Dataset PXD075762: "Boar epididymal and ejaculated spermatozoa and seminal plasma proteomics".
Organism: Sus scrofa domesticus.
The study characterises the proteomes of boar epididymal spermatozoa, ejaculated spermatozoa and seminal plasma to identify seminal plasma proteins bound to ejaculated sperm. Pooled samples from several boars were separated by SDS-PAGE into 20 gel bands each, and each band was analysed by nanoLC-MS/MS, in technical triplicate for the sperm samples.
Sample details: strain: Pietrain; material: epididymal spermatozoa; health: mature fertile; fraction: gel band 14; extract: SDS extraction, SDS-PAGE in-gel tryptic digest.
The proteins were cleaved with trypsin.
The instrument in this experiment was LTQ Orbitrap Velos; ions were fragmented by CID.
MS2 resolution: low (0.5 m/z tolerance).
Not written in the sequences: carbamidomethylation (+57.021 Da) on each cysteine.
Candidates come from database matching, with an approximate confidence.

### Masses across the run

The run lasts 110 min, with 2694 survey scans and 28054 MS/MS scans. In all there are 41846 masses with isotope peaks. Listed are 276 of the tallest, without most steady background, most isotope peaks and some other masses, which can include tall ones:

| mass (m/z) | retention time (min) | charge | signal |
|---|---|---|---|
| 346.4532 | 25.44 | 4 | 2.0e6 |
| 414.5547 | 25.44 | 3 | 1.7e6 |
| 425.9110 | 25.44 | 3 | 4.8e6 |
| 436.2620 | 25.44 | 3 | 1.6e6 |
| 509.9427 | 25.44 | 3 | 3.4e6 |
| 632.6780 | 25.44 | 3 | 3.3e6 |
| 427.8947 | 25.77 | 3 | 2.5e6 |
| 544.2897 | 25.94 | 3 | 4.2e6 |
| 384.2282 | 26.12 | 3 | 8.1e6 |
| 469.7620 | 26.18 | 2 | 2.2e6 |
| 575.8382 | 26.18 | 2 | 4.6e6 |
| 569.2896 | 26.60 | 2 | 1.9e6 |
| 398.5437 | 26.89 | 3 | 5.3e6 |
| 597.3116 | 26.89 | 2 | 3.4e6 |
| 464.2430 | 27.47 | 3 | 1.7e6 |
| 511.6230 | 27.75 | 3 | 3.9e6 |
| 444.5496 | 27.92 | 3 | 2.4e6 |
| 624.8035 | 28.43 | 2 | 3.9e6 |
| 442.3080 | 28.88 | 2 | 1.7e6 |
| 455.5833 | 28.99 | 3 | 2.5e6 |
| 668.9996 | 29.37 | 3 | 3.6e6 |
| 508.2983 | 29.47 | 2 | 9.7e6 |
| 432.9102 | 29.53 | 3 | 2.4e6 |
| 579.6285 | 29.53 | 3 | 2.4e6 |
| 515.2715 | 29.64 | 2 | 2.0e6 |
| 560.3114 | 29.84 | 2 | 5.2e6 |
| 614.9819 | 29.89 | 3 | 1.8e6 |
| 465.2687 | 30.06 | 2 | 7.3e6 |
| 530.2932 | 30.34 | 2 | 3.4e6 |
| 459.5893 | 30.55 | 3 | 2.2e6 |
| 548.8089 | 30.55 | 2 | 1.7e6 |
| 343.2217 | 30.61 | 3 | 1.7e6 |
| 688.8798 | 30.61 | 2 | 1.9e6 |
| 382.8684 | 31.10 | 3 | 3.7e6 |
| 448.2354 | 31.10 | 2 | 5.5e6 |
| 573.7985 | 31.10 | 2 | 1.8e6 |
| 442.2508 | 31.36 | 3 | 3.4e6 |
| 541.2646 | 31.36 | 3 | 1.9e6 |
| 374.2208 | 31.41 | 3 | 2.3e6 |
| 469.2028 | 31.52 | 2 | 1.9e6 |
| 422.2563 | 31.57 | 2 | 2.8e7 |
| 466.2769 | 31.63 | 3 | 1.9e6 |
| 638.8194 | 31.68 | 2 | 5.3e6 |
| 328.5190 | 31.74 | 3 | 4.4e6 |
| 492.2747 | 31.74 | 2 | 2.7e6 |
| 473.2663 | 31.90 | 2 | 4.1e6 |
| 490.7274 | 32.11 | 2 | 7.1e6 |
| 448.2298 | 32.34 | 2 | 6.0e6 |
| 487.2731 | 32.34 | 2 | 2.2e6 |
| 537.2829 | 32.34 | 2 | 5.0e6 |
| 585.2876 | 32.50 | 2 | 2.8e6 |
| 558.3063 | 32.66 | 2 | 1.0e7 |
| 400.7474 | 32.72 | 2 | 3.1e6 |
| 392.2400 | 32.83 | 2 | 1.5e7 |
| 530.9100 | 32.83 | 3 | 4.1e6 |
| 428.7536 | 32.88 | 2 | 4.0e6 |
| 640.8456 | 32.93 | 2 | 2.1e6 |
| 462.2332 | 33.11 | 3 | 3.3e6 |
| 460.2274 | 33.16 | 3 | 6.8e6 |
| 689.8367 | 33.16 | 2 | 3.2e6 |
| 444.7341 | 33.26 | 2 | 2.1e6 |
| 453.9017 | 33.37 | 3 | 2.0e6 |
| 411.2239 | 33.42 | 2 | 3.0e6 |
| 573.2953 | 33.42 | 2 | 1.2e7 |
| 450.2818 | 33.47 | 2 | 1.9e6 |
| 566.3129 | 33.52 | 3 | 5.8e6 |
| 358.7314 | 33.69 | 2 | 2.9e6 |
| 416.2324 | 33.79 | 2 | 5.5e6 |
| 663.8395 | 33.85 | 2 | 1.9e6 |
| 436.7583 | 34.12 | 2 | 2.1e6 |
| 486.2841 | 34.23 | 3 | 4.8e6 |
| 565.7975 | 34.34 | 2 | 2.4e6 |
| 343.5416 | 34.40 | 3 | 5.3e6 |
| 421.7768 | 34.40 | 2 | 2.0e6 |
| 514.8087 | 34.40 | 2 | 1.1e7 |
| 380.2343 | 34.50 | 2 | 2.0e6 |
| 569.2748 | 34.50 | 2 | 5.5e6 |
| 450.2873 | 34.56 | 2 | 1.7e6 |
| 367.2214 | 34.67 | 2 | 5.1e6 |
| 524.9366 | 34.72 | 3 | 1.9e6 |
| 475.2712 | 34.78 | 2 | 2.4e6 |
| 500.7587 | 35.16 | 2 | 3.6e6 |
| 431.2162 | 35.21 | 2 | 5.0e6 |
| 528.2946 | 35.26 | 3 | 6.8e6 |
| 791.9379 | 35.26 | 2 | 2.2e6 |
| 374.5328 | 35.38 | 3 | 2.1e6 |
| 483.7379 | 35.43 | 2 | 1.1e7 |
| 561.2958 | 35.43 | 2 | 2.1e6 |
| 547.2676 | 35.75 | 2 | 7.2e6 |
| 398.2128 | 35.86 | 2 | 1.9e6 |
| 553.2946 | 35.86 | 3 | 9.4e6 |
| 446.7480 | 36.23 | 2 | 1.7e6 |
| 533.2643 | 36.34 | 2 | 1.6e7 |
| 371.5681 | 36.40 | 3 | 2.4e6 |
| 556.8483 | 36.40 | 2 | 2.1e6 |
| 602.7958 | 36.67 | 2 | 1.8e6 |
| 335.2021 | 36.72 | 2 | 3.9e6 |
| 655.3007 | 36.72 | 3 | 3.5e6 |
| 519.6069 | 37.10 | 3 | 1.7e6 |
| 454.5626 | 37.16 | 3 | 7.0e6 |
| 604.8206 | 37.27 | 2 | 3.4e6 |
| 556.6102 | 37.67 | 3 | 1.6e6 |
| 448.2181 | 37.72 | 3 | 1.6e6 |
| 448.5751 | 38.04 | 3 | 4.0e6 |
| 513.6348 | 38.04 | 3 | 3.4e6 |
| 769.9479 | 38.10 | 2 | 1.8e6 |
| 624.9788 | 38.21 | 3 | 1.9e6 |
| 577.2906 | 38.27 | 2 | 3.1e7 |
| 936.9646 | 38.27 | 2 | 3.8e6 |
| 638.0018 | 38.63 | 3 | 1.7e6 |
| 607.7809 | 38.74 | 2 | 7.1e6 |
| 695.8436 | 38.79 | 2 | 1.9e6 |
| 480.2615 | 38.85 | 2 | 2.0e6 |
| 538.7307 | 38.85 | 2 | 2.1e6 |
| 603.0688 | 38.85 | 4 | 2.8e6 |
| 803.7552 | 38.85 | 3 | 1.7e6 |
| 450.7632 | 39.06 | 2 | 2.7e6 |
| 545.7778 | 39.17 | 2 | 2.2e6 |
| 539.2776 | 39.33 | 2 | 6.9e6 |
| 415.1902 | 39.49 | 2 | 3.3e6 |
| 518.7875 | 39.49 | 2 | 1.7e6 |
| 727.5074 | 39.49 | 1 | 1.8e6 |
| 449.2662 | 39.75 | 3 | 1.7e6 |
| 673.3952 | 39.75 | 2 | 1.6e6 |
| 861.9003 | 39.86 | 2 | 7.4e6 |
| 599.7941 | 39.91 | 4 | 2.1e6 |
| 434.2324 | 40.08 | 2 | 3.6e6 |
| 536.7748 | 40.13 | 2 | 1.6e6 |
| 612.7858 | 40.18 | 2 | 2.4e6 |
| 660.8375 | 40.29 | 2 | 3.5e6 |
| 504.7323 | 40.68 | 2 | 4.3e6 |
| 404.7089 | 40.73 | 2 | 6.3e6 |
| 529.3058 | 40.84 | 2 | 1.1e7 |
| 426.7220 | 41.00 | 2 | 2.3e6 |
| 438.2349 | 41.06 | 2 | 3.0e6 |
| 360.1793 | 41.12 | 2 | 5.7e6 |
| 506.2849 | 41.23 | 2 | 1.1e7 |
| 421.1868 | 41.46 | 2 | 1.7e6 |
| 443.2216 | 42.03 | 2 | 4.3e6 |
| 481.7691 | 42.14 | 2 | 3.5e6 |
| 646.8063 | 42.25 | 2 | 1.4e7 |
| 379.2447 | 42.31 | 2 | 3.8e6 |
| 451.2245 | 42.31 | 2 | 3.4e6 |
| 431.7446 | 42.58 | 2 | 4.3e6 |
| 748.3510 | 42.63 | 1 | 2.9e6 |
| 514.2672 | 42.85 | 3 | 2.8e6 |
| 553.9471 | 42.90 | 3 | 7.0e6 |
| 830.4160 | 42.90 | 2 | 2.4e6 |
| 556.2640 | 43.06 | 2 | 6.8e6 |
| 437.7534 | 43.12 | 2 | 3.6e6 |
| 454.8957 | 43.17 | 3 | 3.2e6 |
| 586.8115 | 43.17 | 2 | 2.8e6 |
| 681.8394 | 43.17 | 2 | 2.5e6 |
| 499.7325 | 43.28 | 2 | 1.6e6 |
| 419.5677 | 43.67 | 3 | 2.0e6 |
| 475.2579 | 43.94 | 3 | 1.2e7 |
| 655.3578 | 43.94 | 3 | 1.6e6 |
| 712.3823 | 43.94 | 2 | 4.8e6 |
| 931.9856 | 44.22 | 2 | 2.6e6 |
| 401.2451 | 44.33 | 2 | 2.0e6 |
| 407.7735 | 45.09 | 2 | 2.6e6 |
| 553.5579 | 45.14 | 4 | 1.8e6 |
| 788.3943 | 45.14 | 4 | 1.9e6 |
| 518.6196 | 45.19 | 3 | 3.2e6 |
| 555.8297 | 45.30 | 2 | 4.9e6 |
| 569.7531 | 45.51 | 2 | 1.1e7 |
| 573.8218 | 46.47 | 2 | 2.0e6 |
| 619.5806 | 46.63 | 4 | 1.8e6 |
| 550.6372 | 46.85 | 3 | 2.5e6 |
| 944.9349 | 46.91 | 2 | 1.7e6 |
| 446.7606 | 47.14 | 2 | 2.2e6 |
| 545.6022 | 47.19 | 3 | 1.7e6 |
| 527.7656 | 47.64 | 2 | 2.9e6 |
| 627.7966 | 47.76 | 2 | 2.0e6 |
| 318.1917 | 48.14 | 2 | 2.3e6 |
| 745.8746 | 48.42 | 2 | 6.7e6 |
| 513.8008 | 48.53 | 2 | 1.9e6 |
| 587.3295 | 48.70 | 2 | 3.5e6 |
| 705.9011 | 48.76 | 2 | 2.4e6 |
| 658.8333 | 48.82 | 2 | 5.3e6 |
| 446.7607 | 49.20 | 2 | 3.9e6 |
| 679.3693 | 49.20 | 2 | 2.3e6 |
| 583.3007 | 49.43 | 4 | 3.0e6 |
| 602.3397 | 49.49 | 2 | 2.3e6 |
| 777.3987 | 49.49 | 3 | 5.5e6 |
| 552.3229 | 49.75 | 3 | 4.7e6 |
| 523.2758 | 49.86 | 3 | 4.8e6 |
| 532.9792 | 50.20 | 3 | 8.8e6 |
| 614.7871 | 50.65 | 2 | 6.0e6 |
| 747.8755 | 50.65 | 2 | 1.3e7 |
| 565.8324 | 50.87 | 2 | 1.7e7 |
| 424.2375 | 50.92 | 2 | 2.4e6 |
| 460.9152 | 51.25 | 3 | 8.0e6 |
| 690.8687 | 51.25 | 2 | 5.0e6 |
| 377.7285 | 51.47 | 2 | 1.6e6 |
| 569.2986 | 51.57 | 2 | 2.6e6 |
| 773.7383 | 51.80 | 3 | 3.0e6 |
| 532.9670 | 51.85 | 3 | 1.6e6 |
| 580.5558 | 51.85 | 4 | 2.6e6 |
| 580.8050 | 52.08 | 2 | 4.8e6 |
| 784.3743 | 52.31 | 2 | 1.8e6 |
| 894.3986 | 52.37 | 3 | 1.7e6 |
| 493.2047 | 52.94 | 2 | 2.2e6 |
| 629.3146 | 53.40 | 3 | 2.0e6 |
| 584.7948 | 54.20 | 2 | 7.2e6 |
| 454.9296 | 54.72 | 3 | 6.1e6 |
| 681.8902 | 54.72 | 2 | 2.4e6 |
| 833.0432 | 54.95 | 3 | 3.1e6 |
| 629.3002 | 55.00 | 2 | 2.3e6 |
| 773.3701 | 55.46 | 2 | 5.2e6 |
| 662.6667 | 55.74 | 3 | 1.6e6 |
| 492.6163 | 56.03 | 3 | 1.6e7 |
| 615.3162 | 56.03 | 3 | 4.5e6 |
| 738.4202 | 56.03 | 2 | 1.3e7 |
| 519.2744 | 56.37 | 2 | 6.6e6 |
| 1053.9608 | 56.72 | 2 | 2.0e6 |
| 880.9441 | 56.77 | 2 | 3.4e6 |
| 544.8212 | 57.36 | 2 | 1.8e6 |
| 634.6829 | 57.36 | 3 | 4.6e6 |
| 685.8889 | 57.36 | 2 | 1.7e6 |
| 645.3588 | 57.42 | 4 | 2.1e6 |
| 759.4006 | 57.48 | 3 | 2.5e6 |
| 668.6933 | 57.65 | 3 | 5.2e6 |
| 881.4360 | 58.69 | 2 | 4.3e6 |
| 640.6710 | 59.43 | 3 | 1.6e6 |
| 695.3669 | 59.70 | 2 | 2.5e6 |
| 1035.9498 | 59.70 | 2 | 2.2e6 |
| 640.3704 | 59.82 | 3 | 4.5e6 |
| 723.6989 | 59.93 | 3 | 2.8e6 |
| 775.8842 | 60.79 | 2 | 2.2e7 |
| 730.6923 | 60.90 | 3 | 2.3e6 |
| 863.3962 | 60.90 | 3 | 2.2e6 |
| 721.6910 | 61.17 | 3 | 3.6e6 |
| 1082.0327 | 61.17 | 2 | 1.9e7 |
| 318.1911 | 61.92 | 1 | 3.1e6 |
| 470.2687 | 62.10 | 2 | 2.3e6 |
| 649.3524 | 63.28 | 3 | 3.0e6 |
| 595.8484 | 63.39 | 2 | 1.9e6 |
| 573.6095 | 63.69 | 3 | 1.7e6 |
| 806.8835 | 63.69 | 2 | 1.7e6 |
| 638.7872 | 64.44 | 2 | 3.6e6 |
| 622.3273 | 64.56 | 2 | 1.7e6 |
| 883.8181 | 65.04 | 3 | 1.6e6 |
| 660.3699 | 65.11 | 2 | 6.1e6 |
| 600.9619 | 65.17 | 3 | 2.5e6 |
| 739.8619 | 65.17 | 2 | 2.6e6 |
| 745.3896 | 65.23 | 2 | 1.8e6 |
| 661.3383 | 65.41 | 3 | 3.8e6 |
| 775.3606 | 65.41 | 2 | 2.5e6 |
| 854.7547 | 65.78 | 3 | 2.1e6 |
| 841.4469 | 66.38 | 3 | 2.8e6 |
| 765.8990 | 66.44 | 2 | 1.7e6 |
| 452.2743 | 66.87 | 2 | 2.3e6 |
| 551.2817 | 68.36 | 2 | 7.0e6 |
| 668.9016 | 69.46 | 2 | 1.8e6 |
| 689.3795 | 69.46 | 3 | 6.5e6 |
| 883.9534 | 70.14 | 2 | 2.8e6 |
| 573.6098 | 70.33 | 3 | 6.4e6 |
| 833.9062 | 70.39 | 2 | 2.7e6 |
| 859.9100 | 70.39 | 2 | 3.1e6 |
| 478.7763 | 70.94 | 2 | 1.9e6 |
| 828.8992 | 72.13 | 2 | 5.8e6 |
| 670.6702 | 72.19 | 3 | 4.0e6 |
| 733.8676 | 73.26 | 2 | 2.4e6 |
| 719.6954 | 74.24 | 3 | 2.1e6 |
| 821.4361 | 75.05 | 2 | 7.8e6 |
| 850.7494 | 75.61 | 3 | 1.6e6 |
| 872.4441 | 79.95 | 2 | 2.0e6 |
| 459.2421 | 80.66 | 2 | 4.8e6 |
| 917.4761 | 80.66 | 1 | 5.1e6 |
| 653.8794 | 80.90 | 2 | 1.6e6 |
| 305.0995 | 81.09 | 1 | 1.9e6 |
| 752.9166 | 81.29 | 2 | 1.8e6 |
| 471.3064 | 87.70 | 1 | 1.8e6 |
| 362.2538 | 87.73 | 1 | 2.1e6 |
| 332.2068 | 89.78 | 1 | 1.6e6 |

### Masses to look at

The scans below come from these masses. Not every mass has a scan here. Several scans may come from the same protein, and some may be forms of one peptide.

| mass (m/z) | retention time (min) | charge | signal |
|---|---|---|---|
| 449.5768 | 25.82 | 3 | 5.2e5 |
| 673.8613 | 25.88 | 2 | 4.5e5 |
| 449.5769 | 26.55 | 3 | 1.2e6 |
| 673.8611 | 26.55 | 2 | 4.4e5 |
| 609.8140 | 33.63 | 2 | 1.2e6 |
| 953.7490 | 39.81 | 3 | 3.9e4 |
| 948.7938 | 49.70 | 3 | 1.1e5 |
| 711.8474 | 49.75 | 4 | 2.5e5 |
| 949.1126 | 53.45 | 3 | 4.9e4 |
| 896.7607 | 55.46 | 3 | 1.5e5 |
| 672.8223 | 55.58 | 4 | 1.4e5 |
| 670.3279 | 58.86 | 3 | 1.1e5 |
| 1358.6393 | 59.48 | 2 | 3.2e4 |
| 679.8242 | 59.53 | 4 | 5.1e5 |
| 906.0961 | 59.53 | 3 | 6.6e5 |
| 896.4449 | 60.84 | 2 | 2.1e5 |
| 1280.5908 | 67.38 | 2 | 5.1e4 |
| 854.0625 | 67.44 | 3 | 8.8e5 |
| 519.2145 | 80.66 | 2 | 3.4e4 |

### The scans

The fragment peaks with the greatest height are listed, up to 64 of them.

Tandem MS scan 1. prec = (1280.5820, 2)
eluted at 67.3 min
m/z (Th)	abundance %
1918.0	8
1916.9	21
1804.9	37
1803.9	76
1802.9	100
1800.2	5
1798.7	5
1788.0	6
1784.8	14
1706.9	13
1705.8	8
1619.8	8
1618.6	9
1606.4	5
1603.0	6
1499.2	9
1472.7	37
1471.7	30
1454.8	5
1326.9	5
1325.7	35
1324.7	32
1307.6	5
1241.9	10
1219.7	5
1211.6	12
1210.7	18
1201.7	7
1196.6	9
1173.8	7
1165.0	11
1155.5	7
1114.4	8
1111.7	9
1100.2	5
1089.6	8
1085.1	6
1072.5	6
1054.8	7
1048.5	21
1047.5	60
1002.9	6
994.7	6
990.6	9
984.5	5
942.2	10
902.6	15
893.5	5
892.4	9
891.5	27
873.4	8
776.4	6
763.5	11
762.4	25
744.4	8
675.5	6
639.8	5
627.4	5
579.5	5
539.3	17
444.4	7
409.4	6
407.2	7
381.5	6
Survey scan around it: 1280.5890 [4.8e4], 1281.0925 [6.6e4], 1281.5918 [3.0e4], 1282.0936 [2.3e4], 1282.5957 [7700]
Possible identities:
1. DVTGALSNPSFFNYGVESHEAYR (prob. 90%)
Source protein: Ribosyldihydronicotinamide dehydrogenase [quinone] (A0A480SMN7)
What each peak is: 409.4: y3, 444.4: b5, 539.3: b6-H2O, 627.4: b7-NH3, 675.5: y5, 744.4: y6-H2O, 762.4: y6, 763.5: y6 13C, 873.4: y7-H2O, 891.5: y7, 892.4: y7 13C, 942.2: b10, 990.6: y8, 1047.5: y9, 1048.5: y9 13C, 1072.5: b11-NH3, 1089.6: b11, 1173.8: y21^2+, 1210.7: y10, 1211.6: y10 13C, 1219.7: b12-NH3, 1307.6: y11-NH3, 1324.7: y11, 1454.8: y12-NH3, 1471.7: y12, 1618.6: y13, 1619.8: y13 13C, 1705.8: y14, 1784.8: y15-H2O, 1798.7: b17, 1802.9: y15, 1803.9: y15 13C, 1916.9: y16, 1918.0: y16 13C

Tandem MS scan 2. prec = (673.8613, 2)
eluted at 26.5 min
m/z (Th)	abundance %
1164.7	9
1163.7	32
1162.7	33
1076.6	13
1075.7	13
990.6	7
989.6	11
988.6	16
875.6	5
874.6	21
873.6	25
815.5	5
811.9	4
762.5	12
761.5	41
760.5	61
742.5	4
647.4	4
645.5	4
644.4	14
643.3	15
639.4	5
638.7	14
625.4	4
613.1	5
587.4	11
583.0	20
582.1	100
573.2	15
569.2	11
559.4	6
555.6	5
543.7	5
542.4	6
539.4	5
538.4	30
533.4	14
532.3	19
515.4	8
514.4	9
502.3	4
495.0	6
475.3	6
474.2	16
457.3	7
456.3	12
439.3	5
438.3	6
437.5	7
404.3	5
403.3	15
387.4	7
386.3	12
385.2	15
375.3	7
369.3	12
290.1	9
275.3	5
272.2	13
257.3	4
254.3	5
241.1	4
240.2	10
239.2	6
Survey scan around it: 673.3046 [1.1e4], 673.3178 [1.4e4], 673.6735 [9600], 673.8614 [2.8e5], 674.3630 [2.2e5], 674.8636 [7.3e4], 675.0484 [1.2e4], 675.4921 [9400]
Possible identities:
1. ALSSDIVEEQKK (prob. 99%)
Source protein: Ribosyldihydronicotinamide dehydrogenase [quinone] (A0A480SMN7)
What each peak is: 254.3: b3-H2O, 257.3: y2-H2O, 272.2: b3, 275.3: y2, 385.2: y3-H2O, 403.3: y3, 404.3: y3 13C, 437.5: y7^2+, 456.3: b5-H2O, 474.2: b5, 475.3: b5 13C, 495.0: y8^2+, 514.4: y4-H2O, 532.3: y4, 538.4: y9^2+, 559.4: a6, 569.2: b6-H2O, 582.1: y10^2+, 587.4: b6, 638.7: y11^2+, 742.5: y6-H2O, 760.5: y6, 815.5: b8, 873.6: y7, 988.6: y8, 989.6: y8 13C, 1075.7: y9, 1162.7: y10

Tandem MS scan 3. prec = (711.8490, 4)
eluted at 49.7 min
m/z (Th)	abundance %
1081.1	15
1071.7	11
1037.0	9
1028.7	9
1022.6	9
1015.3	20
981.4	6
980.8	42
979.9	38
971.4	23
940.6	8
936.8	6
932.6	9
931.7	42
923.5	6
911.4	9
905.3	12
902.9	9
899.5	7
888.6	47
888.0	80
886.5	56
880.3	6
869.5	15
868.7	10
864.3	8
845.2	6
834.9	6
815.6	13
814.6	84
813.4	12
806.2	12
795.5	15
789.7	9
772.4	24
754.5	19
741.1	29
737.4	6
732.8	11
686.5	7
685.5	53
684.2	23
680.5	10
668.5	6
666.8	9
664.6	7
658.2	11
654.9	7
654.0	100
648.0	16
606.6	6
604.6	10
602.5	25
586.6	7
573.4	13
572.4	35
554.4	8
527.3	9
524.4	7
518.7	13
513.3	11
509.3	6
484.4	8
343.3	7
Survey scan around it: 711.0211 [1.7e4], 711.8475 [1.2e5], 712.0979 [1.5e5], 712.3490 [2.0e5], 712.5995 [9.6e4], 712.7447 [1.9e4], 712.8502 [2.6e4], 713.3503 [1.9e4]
Possible identities:
1. KDVTGALSNPSFFNYGVESHEAYRR (prob. 99%)
Source protein: Ribosyldihydronicotinamide dehydrogenase [quinone] (A0A480SMN7)
What each peak is: 484.4: b5-NH3, 524.4: y8^2+, 554.4: b6-H2O, 572.4: b6, 573.4: b6 13C, 602.5: y10^2+, 654.0: y16^3+, 668.5: b7-NH3, 684.2: y11^2+, 685.5: b7, 686.5: b7 13C, 741.1: y12^2+, 754.5: b8-H2O, 772.4: b8, 814.6: y13^2+, 834.9: y22^3+, 869.5: b9-NH3, 886.5: b9, 888.0: y14^2+, 899.5: b17^2+, 931.7: y15^2+, 979.9: y16^2+, 1037.0: y17^2+

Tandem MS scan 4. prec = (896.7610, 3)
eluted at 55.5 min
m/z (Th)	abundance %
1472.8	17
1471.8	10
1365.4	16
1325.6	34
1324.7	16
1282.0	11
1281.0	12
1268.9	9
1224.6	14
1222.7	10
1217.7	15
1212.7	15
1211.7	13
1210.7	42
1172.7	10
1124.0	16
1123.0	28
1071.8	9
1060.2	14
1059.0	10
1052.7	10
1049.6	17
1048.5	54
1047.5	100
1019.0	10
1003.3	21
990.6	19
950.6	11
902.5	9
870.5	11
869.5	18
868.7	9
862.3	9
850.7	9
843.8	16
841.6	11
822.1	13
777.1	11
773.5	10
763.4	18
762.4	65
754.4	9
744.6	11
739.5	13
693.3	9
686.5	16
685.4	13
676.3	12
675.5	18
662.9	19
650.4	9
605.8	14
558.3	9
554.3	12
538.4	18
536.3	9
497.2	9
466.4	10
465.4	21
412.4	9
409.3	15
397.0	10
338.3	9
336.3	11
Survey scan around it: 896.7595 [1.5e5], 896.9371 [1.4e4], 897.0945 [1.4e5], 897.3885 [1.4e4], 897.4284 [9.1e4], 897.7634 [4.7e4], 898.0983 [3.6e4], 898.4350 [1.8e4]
Relative to scan 1, the neutral mass is about 128.11 Da heavier. Shared peaks include that scan's y3, y5, y6, y8, y9, y10, y11 and y12. Moved by the same mass: scan 1's b11 to 1217.7 (b12 here).
Possible identities:
1. KDVTGALSNPSFFNYGVESHEAYR (prob. 99%)
Source protein: Ribosyldihydronicotinamide dehydrogenase [quinone] (A0A480SMN7)
What each peak is: 338.3: y2, 409.3: y3, 538.4: y4, 662.9: y11^2+ or y17-H2O^3+, 675.5: y5, 685.4: b7, 762.4: y6, 763.4: y6 13C, 869.5: b9-NH3, 870.5: b9-NH3 13C, 990.6: y8, 1047.5: y9, 1048.5: y9 13C, 1059.0: y18^2+, 1123.0: y20^2+, 1210.7: y10, 1211.7: y10 13C, 1217.7: b12, 1281.0: y23^2+, 1324.7: y11, 1471.8: y12

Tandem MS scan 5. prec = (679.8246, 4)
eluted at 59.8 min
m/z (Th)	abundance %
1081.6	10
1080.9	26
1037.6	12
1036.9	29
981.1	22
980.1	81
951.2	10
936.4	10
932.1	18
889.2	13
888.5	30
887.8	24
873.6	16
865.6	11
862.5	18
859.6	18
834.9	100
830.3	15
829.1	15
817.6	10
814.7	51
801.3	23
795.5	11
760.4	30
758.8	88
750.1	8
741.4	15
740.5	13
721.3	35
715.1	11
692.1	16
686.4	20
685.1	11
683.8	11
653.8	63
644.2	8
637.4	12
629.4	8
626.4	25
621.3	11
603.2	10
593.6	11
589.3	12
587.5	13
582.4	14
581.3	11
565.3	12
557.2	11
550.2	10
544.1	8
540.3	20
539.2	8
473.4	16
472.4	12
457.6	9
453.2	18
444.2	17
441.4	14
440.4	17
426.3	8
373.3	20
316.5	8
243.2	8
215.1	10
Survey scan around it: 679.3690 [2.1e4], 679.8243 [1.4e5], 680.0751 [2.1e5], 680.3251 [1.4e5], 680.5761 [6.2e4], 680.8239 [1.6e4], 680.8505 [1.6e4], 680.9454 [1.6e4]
Relative to scan 3, this peptide measures about 128.10 Da lighter. The peaks in common include that scan's y13^2+, y16^2+, y16^3+ and y22^3+. Shifted by that mass: scan 3's b6 to 444.2 (b5 here), b7 to 557.2 (b6 here), b8 to 644.2 (b7 here).
Possible identities:
1. DVTGALSNPSFFNYGVESHEAYRR (prob. 99%)
Source protein: Ribosyldihydronicotinamide dehydrogenase [quinone] (A0A480SMN7)
What each peak is: 215.1: b2, 373.3: b4, 426.3: b5-H2O, 444.2: b5, 557.2: b6, 565.3: y4, 626.4: b7-H2O, 644.2: b7, 653.8: y16^3+, 740.5: b8-H2O, 758.8: y19^3+, 801.3: y21^3+, 814.7: y13^2+, 834.9: y22^3+, 980.1: y16^2+, 1080.9: y18^2+

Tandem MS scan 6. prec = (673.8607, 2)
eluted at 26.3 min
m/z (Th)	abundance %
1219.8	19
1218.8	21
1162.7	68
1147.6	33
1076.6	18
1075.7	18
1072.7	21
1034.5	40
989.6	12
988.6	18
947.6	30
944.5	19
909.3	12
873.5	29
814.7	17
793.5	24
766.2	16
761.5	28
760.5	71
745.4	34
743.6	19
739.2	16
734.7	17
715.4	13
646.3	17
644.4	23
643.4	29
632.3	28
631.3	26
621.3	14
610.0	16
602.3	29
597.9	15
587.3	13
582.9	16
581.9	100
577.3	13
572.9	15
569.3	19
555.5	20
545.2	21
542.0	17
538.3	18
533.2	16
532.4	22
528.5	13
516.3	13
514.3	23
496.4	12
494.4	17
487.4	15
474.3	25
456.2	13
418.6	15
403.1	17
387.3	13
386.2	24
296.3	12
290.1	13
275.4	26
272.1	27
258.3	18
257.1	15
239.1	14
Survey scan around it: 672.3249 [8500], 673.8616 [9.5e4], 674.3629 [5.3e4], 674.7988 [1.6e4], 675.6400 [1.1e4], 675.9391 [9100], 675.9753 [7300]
Possible identities: unassigned

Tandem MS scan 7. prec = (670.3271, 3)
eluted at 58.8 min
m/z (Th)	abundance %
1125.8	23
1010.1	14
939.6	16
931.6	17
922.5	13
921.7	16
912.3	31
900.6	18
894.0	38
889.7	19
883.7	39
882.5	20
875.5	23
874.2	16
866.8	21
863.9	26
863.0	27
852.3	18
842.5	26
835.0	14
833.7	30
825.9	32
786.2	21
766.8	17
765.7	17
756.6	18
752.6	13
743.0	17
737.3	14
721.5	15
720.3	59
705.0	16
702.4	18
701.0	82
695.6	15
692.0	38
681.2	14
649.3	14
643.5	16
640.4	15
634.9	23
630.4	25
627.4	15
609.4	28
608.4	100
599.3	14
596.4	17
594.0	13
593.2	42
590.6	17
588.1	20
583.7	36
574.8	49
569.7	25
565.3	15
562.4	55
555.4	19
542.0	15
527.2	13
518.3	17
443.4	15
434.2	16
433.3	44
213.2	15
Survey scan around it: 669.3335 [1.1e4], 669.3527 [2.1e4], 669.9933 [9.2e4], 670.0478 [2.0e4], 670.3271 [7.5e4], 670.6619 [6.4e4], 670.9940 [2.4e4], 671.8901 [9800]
Possible identities:
1. VLAPQVSFGPEYASEEER via the M+1 peak (prob. 99%)
Source protein: Ribosyldihydronicotinamide dehydrogenase [quinone] (A0A480SMN7)
What each peak is: 213.2: b2, 433.3: y3, 434.2: y3 13C, 555.4: y9^2+, 562.4: y4, 583.7: y10^2+, 608.4: b6, 609.4: b6 13C, 649.3: y5, 695.6: b7, 701.0: y12^2+, 702.4: y6-H2O, 720.3: y6, 721.5: y6 13C, 842.5: b8, 863.0: y15^2+, 883.7: y7, 1125.8: b11

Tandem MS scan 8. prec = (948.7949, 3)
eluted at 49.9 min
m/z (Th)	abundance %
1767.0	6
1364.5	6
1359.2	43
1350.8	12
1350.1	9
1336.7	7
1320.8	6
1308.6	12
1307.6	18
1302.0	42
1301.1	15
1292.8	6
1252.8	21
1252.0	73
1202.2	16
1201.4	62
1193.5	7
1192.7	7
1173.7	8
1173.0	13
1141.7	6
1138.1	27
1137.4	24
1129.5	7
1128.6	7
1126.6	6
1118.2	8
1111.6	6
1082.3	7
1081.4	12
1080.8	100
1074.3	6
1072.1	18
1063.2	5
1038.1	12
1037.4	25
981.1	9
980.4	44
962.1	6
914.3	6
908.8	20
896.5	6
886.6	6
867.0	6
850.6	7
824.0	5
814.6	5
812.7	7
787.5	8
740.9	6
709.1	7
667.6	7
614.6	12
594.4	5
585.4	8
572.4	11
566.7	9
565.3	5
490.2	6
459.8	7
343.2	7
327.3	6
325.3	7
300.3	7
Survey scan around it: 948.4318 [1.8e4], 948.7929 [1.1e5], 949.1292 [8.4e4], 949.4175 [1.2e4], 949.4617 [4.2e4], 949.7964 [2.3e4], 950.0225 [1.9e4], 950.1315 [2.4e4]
The same neutral mass as scan 3, at another charge and at about the same time. The peaks in common include scan 3's b6, b9, y12^2+, y16^2+ and y17^2+.
Possible identities:
1. KDVTGALSNPSFFNYGVESHEAYRR (prob. 99%)
Source protein: Ribosyldihydronicotinamide dehydrogenase [quinone] (A0A480SMN7)
What each peak is: 325.3: b3-H2O, 343.2: b3, 459.8: y7^2+, 565.3: y4, 572.4: b6, 740.9: y12^2+, 886.6: b9, 980.4: y16^2+, 1037.4: y17^2+, 1080.8: y18^2+, 1129.5: y9-NH3, 1137.4: y19^2+, 1173.0: y20^2+, 1201.4: y21^2+, 1252.0: y22^2+, 1301.1: y23^2+, 1350.1: y24-H2O^2+ or y24-NH3^2+, 1364.5: b13

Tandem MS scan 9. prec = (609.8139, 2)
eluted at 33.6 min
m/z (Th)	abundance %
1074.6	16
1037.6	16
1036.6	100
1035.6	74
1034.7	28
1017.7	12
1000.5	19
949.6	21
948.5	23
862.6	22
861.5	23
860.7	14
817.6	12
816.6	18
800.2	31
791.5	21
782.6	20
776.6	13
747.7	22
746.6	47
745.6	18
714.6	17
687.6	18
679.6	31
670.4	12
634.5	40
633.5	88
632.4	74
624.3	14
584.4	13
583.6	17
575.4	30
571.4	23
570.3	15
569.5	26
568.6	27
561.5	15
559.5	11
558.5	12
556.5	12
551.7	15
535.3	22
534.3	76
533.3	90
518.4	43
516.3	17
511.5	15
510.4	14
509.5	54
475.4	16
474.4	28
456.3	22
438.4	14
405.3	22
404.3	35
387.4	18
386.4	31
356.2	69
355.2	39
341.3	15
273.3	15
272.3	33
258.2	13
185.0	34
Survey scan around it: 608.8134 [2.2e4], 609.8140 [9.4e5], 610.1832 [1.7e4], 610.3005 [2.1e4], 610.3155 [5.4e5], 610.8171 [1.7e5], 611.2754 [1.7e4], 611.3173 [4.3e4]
Against scan 2, the neutral mass is about 128.09 Da lighter. Shared peaks include scan 2's b3. Moved by the same mass: that scan's y4 to 404.3 (y3 here), y6 to 632.4 (y5 here), y7 to 745.6 (y6 here), y8 to 860.7 (y7 here), y10 to 1034.7 (y9 here).
Possible identities:
1. ALSSDIVEEQK (prob. 99%)
Source protein: Ribosyldihydronicotinamide dehydrogenase [quinone] (A0A480SMN7)
What each peak is: 185.0: b2, 258.2: y2-NH3, 272.3: b3, 341.3: b4-H2O, 404.3: y3, 456.3: b5-H2O, 474.4: b5 or y8^2+, 516.3: y4-NH3, 533.3: y4, 632.4: y5, 745.6: y6, 860.7: y7, 1034.7: y9

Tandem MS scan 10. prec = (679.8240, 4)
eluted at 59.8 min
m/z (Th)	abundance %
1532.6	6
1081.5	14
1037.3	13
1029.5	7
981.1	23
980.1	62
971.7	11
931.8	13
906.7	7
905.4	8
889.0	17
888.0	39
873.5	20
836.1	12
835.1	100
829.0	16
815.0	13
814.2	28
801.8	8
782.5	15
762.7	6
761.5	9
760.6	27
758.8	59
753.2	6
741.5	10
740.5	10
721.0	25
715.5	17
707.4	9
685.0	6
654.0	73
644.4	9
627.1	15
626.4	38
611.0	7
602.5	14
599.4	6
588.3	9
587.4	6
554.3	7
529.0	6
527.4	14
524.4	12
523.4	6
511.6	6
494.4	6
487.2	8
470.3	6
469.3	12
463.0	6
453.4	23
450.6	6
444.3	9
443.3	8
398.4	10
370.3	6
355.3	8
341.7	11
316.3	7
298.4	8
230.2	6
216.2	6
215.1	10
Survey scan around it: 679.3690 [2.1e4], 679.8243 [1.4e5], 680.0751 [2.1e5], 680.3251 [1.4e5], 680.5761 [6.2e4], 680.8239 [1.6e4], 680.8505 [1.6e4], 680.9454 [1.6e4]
Same precursor as scan 5 and at about the same time. Shared peaks include scan 5's b2, b5, b7, y16^2+, y16^3+ and y19^3+.
Possible identities:
1. DVTGALSNPSFFNYGVESHEAYRR (prob. 99%)
Source protein: Ribosyldihydronicotinamide dehydrogenase [quinone] (A0A480SMN7)
What each peak is: 215.1: b2, 316.3: b3, 355.3: b4-H2O, 444.3: b5, 524.4: y8^2+, 602.5: y10^2+, 626.4: b7-H2O, 644.4: b7, 654.0: y16^3+, 721.0: y18^3+, 758.8: y19^3+, 782.5: y20^3+, 835.1: y22^3+ or b16^2+, 888.0: y14^2+, 931.8: y15^2+, 980.1: y16^2+, 1029.5: y8-H2O, 1037.3: y17^2+

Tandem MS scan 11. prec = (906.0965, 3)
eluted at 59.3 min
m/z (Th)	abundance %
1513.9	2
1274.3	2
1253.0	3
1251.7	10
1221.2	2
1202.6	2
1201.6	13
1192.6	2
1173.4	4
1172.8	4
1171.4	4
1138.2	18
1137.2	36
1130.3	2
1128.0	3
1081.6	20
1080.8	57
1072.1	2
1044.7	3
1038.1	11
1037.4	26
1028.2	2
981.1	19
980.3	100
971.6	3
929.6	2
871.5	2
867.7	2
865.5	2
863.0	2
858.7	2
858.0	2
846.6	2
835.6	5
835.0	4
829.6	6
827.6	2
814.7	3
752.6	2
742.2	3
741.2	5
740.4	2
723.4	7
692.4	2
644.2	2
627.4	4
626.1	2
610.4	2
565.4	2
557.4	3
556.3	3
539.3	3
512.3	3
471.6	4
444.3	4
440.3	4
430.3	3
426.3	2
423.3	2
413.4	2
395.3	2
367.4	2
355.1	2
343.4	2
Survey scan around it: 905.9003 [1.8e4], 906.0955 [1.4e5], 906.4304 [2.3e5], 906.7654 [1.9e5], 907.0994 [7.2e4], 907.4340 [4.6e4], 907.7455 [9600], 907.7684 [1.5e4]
The same neutral mass as scan 10, at another charge. Shared peaks include that scan's b5, y16^2+ and y17^2+.
Possible identities:
1. DVTGALSNPSFFNYGVESHEAYRR (prob. 90%)
Source protein: Ribosyldihydronicotinamide dehydrogenase [quinone] (A0A480SMN7)
What each peak is: 355.1: b4-H2O, 426.3: b5-H2O, 444.3: b5, 539.3: b6-H2O, 557.4: b6, 814.7: y13^2+, 835.6: b16^2+, 980.3: y16^2+, 1037.4: y17^2+, 1080.8: y18^2+, 1137.2: y19^2+, 1172.8: y20^2+, 1251.7: y22^2+

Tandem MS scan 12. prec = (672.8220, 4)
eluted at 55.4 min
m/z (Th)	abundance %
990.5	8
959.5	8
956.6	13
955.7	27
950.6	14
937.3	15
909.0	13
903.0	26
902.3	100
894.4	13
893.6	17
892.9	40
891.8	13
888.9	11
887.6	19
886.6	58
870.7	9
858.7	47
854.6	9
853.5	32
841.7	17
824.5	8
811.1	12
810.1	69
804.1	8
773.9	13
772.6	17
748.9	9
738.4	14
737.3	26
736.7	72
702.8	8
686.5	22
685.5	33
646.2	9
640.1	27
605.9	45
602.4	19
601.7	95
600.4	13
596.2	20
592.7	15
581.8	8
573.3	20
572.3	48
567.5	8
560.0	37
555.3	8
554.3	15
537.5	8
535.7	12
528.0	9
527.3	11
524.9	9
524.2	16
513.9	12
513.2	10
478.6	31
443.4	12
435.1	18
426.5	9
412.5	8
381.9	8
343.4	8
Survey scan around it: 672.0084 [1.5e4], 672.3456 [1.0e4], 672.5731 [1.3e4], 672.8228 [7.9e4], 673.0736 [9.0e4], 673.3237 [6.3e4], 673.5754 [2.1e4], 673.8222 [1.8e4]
Compared with scan 8, the neutral mass is about 156.10 Da lighter. Recurring here: that scan's b6 and b9. Shifted by that mass, divided by the ion's charge: scan 8's y7^2+ to 381.9 (y6^2+ here), y16^2+ to 902.3 (y15^2+ here).
Possible identities:
1. KDVTGALSNPSFFNYGVESHEAYR (prob. 99%)
Source protein: Ribosyldihydronicotinamide dehydrogenase [quinone] (A0A480SMN7)
What each peak is: 343.4: b7^2+ or b3, 381.9: y6^2+, 572.3: b6, 573.3: b6 13C, 605.9: y10^2+, 685.5: b7, 736.7: y12^2+, 772.6: b8, 810.1: y13^2+, 853.5: y14^2+, 886.6: b9, 887.6: b9 13C, 902.3: y15^2+, 990.5: y8

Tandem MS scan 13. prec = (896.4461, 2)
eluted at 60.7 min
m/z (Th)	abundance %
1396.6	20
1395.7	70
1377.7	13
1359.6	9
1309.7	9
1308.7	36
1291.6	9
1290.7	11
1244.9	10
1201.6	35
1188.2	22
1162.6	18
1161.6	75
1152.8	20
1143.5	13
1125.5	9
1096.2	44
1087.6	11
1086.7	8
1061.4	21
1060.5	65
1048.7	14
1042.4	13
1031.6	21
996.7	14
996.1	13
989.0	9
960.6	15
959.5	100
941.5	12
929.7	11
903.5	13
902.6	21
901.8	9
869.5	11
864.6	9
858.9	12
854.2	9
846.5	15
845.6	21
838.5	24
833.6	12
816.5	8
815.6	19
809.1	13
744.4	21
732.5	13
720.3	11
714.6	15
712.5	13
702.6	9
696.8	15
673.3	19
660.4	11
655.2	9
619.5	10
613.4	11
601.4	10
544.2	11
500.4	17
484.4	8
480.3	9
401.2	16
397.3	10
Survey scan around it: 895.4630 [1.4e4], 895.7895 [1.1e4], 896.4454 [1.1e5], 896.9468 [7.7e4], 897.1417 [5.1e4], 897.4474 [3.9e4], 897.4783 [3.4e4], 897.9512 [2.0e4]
Possible identities:
1. LAVLSFTTGGTAEM[Oxidation]YSK (prob. 99%)
Source protein: Ribosyldihydronicotinamide dehydrogenase [quinone] (A0A480SMN7)
What each peak is: 397.3: b4 or y3, 480.3: y9^2+, 484.4: b5, 544.2: y4, 613.4: b6-H2O, 673.3: y5, 732.5: b7, 744.4: y6, 815.6: b8-H2O, 816.5: b8-H2O 13C, 833.6: b8, 902.6: y8, 903.5: y8 13C, 941.5: y9-H2O, 959.5: y9, 960.6: y9 13C, 1048.7: b11, 1060.5: y10, 1061.4: y10 13C, 1143.5: y11-H2O, 1161.6: y11, 1162.6: y11 13C, 1308.7: y12, 1309.7: y12 13C, 1377.7: b14-H2O, 1395.7: y13, 1396.6: y13 13C

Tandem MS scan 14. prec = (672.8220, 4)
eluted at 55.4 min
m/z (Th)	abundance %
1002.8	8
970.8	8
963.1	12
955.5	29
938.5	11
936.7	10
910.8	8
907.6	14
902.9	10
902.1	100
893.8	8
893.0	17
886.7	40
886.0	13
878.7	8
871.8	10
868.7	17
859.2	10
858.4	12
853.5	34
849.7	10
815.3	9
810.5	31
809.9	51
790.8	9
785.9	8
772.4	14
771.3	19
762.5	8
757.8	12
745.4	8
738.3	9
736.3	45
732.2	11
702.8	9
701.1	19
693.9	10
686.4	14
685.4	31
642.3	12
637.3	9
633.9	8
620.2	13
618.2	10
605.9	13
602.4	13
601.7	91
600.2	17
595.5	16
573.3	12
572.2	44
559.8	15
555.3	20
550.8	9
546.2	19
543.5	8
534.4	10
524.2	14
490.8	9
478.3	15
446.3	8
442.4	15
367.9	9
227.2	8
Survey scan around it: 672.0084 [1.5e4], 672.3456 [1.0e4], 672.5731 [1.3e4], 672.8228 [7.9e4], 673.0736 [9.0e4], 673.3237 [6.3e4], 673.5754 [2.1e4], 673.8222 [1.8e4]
Same precursor as scan 12 and at about the same time. The peaks in common include that scan's b6, b7, b9, y10^2+, y12^2+, y13^2+, y14^2+ and y15^2+.
Possible identities:
1. KDVTGALSNPSFFNYGVESHEAYR (prob. 99%)
Source protein: Ribosyldihydronicotinamide dehydrogenase [quinone] (A0A480SMN7)
What each peak is: 227.2: b2-NH3, 555.3: b6-NH3, 572.2: b6, 573.3: b6 13C, 601.7: y15^3+, 605.9: y10^2+, 633.9: y16-H2O^3+, 685.4: b7, 686.4: b7 13C, 736.3: y12^2+, 745.4: y6-NH3, 762.5: y6, 809.9: y13^2+, 853.5: y14^2+, 886.7: b9, 902.1: y15^2+, 1002.8: y17^2+

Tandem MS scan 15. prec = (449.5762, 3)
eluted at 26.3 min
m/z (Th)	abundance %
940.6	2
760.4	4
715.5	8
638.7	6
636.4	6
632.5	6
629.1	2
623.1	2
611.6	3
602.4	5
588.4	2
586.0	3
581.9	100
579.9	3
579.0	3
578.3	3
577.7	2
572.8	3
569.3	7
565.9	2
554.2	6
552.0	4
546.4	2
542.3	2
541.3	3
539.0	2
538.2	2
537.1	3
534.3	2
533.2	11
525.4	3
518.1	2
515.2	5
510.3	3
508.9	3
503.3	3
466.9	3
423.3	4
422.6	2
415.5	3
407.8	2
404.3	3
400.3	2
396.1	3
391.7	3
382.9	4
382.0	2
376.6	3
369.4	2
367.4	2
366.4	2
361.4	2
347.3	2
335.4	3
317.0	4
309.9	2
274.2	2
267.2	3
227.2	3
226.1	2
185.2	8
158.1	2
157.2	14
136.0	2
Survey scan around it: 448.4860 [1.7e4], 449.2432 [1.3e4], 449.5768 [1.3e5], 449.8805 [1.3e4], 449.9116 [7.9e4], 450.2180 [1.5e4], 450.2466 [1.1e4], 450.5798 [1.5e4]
Possible identities: no confident match

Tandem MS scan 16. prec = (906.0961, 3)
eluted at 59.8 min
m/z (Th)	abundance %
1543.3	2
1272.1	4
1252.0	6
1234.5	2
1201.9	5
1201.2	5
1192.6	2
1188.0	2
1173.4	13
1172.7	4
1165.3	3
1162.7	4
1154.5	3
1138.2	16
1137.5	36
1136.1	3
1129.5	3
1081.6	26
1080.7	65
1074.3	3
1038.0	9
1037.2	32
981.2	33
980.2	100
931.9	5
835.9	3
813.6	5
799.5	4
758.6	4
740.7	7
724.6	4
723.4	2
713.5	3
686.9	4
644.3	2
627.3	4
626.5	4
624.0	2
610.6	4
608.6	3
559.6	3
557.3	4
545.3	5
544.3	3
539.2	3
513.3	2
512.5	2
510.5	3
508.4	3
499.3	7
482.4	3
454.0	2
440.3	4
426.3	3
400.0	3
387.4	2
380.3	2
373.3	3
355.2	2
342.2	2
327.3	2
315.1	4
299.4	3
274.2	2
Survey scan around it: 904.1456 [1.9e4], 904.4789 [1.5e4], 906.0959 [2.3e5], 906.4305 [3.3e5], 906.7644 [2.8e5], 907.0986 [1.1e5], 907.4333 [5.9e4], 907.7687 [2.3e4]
Same neutral mass as scan 10, at another charge and at about the same time. Shared peaks include scan 10's b7, y16^2+ and y17^2+.
Possible identities:
1. DVTGALSNPSFFNYGVESHEAYRR (prob. 90%)
Source protein: Ribosyldihydronicotinamide dehydrogenase [quinone] (A0A480SMN7)
What each peak is: 355.2: b4-H2O, 373.3: b4, 557.3: b6, 644.3: b7, 980.2: y16^2+, 1037.2: y17^2+, 1080.7: y18^2+, 1137.5: y19^2+, 1172.7: y20^2+, 1201.2: y21^2+

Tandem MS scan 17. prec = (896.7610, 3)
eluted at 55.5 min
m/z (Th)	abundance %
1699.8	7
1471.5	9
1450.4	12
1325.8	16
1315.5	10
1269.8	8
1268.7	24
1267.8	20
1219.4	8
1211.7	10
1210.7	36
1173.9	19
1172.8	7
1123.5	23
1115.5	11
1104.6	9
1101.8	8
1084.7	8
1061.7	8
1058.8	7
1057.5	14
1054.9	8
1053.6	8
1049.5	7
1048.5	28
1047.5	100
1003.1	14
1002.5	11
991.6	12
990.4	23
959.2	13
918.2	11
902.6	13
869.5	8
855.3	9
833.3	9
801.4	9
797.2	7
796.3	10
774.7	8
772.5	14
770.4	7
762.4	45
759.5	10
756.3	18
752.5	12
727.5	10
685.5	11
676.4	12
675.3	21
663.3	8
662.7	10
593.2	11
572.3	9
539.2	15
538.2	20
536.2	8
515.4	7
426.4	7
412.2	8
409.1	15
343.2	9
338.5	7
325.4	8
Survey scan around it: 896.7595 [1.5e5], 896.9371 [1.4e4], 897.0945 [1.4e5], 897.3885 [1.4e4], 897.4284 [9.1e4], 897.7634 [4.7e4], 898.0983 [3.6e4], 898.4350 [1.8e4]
Same precursor as scan 4 and at about the same time. The peaks in common include that scan's y4, y5, y6, y8, y9, y10, y12 and y18^2+.
Possible identities:
1. KDVTGALSNPSFFNYGVESHEAYR (prob. 99%)
Source protein: Ribosyldihydronicotinamide dehydrogenase [quinone] (A0A480SMN7)
What each peak is: 338.5: y5^2+, 343.2: b3, 409.1: y3, 536.2: b11^2+, 538.2: y4, 572.3: b6, 675.3: y5, 685.5: b7, 727.5: y12-H2O^2+, 762.4: y6, 772.5: b8, 869.5: b9-NH3, 959.2: y16^2+, 990.4: y8, 1002.5: y17^2+, 1047.5: y9, 1048.5: y9 13C, 1053.6: b11-NH3, 1058.8: y18^2+, 1173.9: y21^2+, 1210.7: y10, 1211.7: y10 13C, 1471.5: y12

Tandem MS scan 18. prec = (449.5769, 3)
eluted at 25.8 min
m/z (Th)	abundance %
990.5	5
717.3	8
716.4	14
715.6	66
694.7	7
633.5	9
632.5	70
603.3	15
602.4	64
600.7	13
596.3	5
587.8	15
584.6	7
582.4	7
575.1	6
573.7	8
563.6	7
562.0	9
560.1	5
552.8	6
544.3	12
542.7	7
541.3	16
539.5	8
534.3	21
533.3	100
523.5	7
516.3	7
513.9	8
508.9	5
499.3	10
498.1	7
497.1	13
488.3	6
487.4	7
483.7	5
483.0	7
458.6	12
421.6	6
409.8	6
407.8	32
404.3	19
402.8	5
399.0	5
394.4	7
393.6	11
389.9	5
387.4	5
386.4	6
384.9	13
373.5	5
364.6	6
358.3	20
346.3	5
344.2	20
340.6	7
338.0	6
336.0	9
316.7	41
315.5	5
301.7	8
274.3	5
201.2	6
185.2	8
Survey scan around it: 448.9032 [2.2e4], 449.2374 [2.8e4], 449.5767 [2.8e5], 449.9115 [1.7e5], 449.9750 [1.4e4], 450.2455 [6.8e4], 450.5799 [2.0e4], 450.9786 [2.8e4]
Compared with scan 9, this peptide measures about 128.10 Da heavier. Shared peaks include that scan's y3, y4 and y5.
Possible identities:
1. KALSSDIVEEQK (prob. 99%)
Source protein: Ribosyldihydronicotinamide dehydrogenase [quinone] (A0A480SMN7)
What each peak is: 301.7: b6^2+, 316.7: y5^2+, 358.3: b7^2+, 373.5: y6^2+, 404.3: y3, 407.8: b8^2+, 487.4: b5, 516.3: y4-NH3, 533.3: y4, 534.3: y4 13C, 602.4: b6, 603.3: b6 13C, 632.5: y5, 633.5: y5 13C, 715.6: b7, 716.4: b7 13C

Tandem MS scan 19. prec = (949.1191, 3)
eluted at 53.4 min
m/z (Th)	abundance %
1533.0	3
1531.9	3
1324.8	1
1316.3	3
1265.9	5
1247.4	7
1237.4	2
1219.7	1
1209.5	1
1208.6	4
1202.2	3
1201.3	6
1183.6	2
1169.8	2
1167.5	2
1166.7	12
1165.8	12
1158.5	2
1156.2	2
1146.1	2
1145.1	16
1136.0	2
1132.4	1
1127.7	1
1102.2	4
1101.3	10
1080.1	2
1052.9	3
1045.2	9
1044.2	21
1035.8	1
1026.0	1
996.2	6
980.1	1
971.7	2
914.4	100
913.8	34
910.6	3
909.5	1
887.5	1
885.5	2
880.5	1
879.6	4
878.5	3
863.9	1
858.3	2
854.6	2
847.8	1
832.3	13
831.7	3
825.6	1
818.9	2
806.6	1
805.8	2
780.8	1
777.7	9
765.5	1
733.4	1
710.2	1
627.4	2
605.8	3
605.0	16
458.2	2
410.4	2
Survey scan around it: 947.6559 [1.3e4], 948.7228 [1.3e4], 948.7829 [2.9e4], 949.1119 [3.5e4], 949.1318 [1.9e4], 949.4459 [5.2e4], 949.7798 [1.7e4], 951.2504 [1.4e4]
Possible identities:
1. DVTGALSN[Deamidated]PSFFNYGVESHEAYRRK (prob. 35%)
2. DVTGALSNPSFFN[Deamidated]YGVESHEAYRRK (prob. 35%)
Positional isomers that this scan does not fully resolve.
Source protein: Ribosyldihydronicotinamide dehydrogenase [quinone] (A0A480SMN7), if the peptide is right
What each peak is (first sequence): 777.7: b15-H2O^2+, 878.5: y14^2+, 1044.2: y17^2+, 1101.3: y18^2+, 1145.1: y19^2+, 1265.9: y22^2+, 1316.3: y23^2+

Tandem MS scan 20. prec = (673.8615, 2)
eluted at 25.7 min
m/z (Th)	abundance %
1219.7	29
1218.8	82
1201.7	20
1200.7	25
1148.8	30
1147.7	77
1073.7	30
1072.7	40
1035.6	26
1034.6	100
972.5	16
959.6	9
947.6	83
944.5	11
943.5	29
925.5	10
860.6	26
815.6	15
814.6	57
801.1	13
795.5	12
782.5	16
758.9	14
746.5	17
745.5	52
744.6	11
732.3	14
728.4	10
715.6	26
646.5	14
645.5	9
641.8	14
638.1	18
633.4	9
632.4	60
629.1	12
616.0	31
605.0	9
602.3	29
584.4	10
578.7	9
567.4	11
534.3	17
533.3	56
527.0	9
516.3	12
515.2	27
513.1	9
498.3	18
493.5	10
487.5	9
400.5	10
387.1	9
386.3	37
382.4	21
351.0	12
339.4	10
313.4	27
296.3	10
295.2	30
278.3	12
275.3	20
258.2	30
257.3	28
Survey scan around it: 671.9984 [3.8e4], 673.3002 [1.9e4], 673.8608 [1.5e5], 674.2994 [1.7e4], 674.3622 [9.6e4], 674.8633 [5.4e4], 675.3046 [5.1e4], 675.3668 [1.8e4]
The same neutral mass as scan 18, in a different charge state and at about the same time. The peaks in common include scan 18's b5, b6, b7, y4 and y5.
Possible identities:
1. KALSSDIVEEQK (prob. 99%)
Source protein: Ribosyldihydronicotinamide dehydrogenase [quinone] (A0A480SMN7)
What each peak is: 257.3: y2-H2O, 275.3: y2, 313.4: b3, 382.4: b4-H2O, 386.3: y3-H2O, 387.1: y3-H2O 13C, 400.5: b4, 487.5: b5, 533.3: y4, 534.3: y4 13C, 584.4: b6-H2O, 602.3: b6, 632.4: y5, 633.4: y5 13C, 715.6: b7, 745.5: y6, 746.5: y6 13C, 814.6: b8, 815.6: b8 13C, 860.6: y7, 947.6: y8, 1034.6: y9, 1035.6: y9 13C, 1072.7: b10, 1073.7: b10 13C, 1147.7: y10, 1148.8: y10 13C, 1200.7: b11, 1218.8: y11, 1219.7: y11 13C

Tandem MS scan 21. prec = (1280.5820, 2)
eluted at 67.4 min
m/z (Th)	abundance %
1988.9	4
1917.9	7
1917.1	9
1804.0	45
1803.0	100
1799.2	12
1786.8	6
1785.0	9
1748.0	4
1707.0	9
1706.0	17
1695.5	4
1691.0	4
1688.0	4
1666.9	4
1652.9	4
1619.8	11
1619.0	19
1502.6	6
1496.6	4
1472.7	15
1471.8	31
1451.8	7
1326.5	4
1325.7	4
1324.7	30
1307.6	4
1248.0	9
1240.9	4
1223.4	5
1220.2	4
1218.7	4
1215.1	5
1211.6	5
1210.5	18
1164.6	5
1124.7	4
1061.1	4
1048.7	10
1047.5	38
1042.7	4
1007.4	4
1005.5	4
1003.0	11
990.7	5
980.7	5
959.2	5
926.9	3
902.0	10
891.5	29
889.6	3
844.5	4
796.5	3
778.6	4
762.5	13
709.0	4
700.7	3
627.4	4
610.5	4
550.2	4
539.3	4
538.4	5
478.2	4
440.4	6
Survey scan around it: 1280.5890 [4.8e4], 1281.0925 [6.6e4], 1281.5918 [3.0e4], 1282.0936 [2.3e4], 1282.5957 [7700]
Same precursor as scan 1 and at about the same time. The peaks in common include scan 1's y9, y10, y11, y12, y13, y14, y15 and y16.
Possible identities:
1. DVTGALSNPSFFNYGVESHEAYR (prob. 90%)
Source protein: Ribosyldihydronicotinamide dehydrogenase [quinone] (A0A480SMN7)
What each peak is: 538.4: y4, 762.5: y6, 891.5: y7, 902.0: y15^2+, 959.2: y16^2+, 990.7: y8, 1047.5: y9, 1048.7: y9 13C, 1210.5: y10, 1211.6: y10 13C, 1218.7: b12-H2O, 1223.4: y22^2+, 1307.6: y11-NH3, 1324.7: y11, 1325.7: y11 13C, 1471.8: y12, 1472.7: y12 13C, 1619.0: y13, 1652.9: b16-NH3, 1688.0: y14-H2O, 1706.0: y14, 1707.0: y14 13C, 1785.0: y15-H2O, 1799.2: b17, 1803.0: y15, 1804.0: y15 13C, 1917.1: y16, 1917.9: y16 13C

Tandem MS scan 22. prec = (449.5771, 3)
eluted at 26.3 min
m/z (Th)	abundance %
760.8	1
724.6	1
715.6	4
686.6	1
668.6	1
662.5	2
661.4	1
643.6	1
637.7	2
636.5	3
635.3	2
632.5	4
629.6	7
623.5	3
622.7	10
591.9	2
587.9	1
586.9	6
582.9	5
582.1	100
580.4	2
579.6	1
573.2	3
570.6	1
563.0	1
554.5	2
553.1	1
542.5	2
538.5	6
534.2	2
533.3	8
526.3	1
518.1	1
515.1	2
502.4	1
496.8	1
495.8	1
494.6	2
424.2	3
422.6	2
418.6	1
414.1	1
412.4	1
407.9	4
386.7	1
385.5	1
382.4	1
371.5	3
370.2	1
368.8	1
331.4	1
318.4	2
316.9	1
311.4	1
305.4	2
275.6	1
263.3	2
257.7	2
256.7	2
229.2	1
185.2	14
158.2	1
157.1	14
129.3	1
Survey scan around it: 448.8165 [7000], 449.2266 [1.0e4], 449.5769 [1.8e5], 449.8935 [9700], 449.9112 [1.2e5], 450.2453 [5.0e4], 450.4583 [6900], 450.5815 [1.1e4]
Possible identities:
1. ALSSDIVEEQKK (prob. 95%)
Source protein: Ribosyldihydronicotinamide dehydrogenase [quinone] (A0A480SMN7)
What each peak is: 157.1: a2, 185.2: b2, 538.5: y9^2+, 582.1: y10^2+, 591.9: b11-H2O^2+

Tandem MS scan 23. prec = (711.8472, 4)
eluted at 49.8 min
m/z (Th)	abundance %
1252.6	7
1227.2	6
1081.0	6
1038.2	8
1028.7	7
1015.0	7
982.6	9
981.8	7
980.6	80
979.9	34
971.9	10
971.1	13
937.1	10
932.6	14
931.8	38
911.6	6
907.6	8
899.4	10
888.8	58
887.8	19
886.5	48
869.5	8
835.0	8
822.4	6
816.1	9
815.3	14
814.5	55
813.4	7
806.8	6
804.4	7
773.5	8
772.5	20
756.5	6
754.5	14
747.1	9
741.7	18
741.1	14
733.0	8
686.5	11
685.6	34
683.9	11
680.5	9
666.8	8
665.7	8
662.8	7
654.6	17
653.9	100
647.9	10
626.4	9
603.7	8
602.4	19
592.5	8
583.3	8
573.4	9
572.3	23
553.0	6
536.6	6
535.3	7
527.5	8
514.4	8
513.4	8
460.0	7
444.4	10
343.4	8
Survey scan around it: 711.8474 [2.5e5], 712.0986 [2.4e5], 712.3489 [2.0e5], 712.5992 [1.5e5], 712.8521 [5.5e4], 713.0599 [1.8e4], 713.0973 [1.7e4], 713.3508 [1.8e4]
The same neutral mass as scan 8, in a different charge state and at about the same time. Recurring here: scan 8's b6, b9, y7^2+, y12^2+ and y16^2+.
Possible identities:
1. KDVTGALSNPSFFNYGVESHEAYRR (prob. 99%)
Source protein: Ribosyldihydronicotinamide dehydrogenase [quinone] (A0A480SMN7)
What each peak is: 444.4: b4, 460.0: y7^2+, 572.3: b6, 573.4: b6 13C, 592.5: y14^3+, 602.4: y10^2+, 653.9: y16^3+, 683.9: y11^2+, 685.6: b7, 686.5: b7 13C, 741.1: y12^2+, 754.5: b8-H2O, 772.5: b8, 773.5: b8 13C, 814.5: y13^2+, 835.0: y22^3+, 869.5: b9-NH3, 886.5: b9, 899.4: b17^2+, 931.8: y15^2+, 971.1: y16-H2O^2+, 979.9: y16^2+

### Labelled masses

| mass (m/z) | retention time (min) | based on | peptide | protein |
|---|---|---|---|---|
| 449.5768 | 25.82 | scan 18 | KALSSDIVEEQK | Ribosyldihydronicotinamide dehydrogenase [quinone] (A0A480SMN7) |
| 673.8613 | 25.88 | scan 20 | KALSSDIVEEQK | Ribosyldihydronicotinamide dehydrogenase [quinone] (A0A480SMN7) |
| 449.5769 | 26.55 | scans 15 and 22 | ALSSDIVEEQKK | Ribosyldihydronicotinamide dehydrogenase [quinone] (A0A480SMN7) |
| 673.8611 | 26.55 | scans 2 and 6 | ALSSDIVEEQKK | Ribosyldihydronicotinamide dehydrogenase [quinone] (A0A480SMN7) |
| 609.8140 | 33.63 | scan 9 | ALSSDIVEEQK | Ribosyldihydronicotinamide dehydrogenase [quinone] (A0A480SMN7) |
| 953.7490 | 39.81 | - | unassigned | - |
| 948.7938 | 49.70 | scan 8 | KDVTGALSNPSFFNYGVESHEAYRR | Ribosyldihydronicotinamide dehydrogenase [quinone] (A0A480SMN7) |
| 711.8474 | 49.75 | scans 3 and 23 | KDVTGALSNPSFFNYGVESHEAYRR | Ribosyldihydronicotinamide dehydrogenase [quinone] (A0A480SMN7) |
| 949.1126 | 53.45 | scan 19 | DVTGALSN[Deamidated]PSFFNYGVESHEAYRRK (only a guess) | Ribosyldihydronicotinamide dehydrogenase [quinone] (A0A480SMN7), if the peptide is right |
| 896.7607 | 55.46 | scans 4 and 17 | KDVTGALSNPSFFNYGVESHEAYR | Ribosyldihydronicotinamide dehydrogenase [quinone] (A0A480SMN7) |
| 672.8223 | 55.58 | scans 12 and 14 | KDVTGALSNPSFFNYGVESHEAYR | Ribosyldihydronicotinamide dehydrogenase [quinone] (A0A480SMN7) |
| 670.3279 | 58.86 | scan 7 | VLAPQVSFGPEYASEEER via the M+1 peak | Ribosyldihydronicotinamide dehydrogenase [quinone] (A0A480SMN7) |
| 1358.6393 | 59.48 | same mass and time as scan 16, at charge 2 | DVTGALSNPSFFNYGVESHEAYRR | Ribosyldihydronicotinamide dehydrogenase [quinone] (A0A480SMN7) |
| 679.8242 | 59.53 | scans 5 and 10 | DVTGALSNPSFFNYGVESHEAYRR | Ribosyldihydronicotinamide dehydrogenase [quinone] (A0A480SMN7) |
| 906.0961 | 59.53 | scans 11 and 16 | DVTGALSNPSFFNYGVESHEAYRR | Ribosyldihydronicotinamide dehydrogenase [quinone] (A0A480SMN7) |
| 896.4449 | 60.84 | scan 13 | LAVLSFTTGGTAEM[Oxidation]YSK | Ribosyldihydronicotinamide dehydrogenase [quinone] (A0A480SMN7) |
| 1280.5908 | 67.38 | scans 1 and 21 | DVTGALSNPSFFNYGVESHEAYR | Ribosyldihydronicotinamide dehydrogenase [quinone] (A0A480SMN7) |
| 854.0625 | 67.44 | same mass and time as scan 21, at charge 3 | DVTGALSNPSFFNYGVESHEAYR | Ribosyldihydronicotinamide dehydrogenase [quinone] (A0A480SMN7) |
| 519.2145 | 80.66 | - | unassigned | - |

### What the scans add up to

- Scans 1, 2, 3, 4, 5, 7, 8, 9, 10, 11, 12, 13, 14, 16, 17, 18, 20, 21, 22 and 23: 9 peptides of Ribosyldihydronicotinamide dehydrogenase [quinone] (A0A480SMN7). These scans cover residues 54-91, 142-158 and 184-201 of its 231 residues. Scan 19 may belong here too.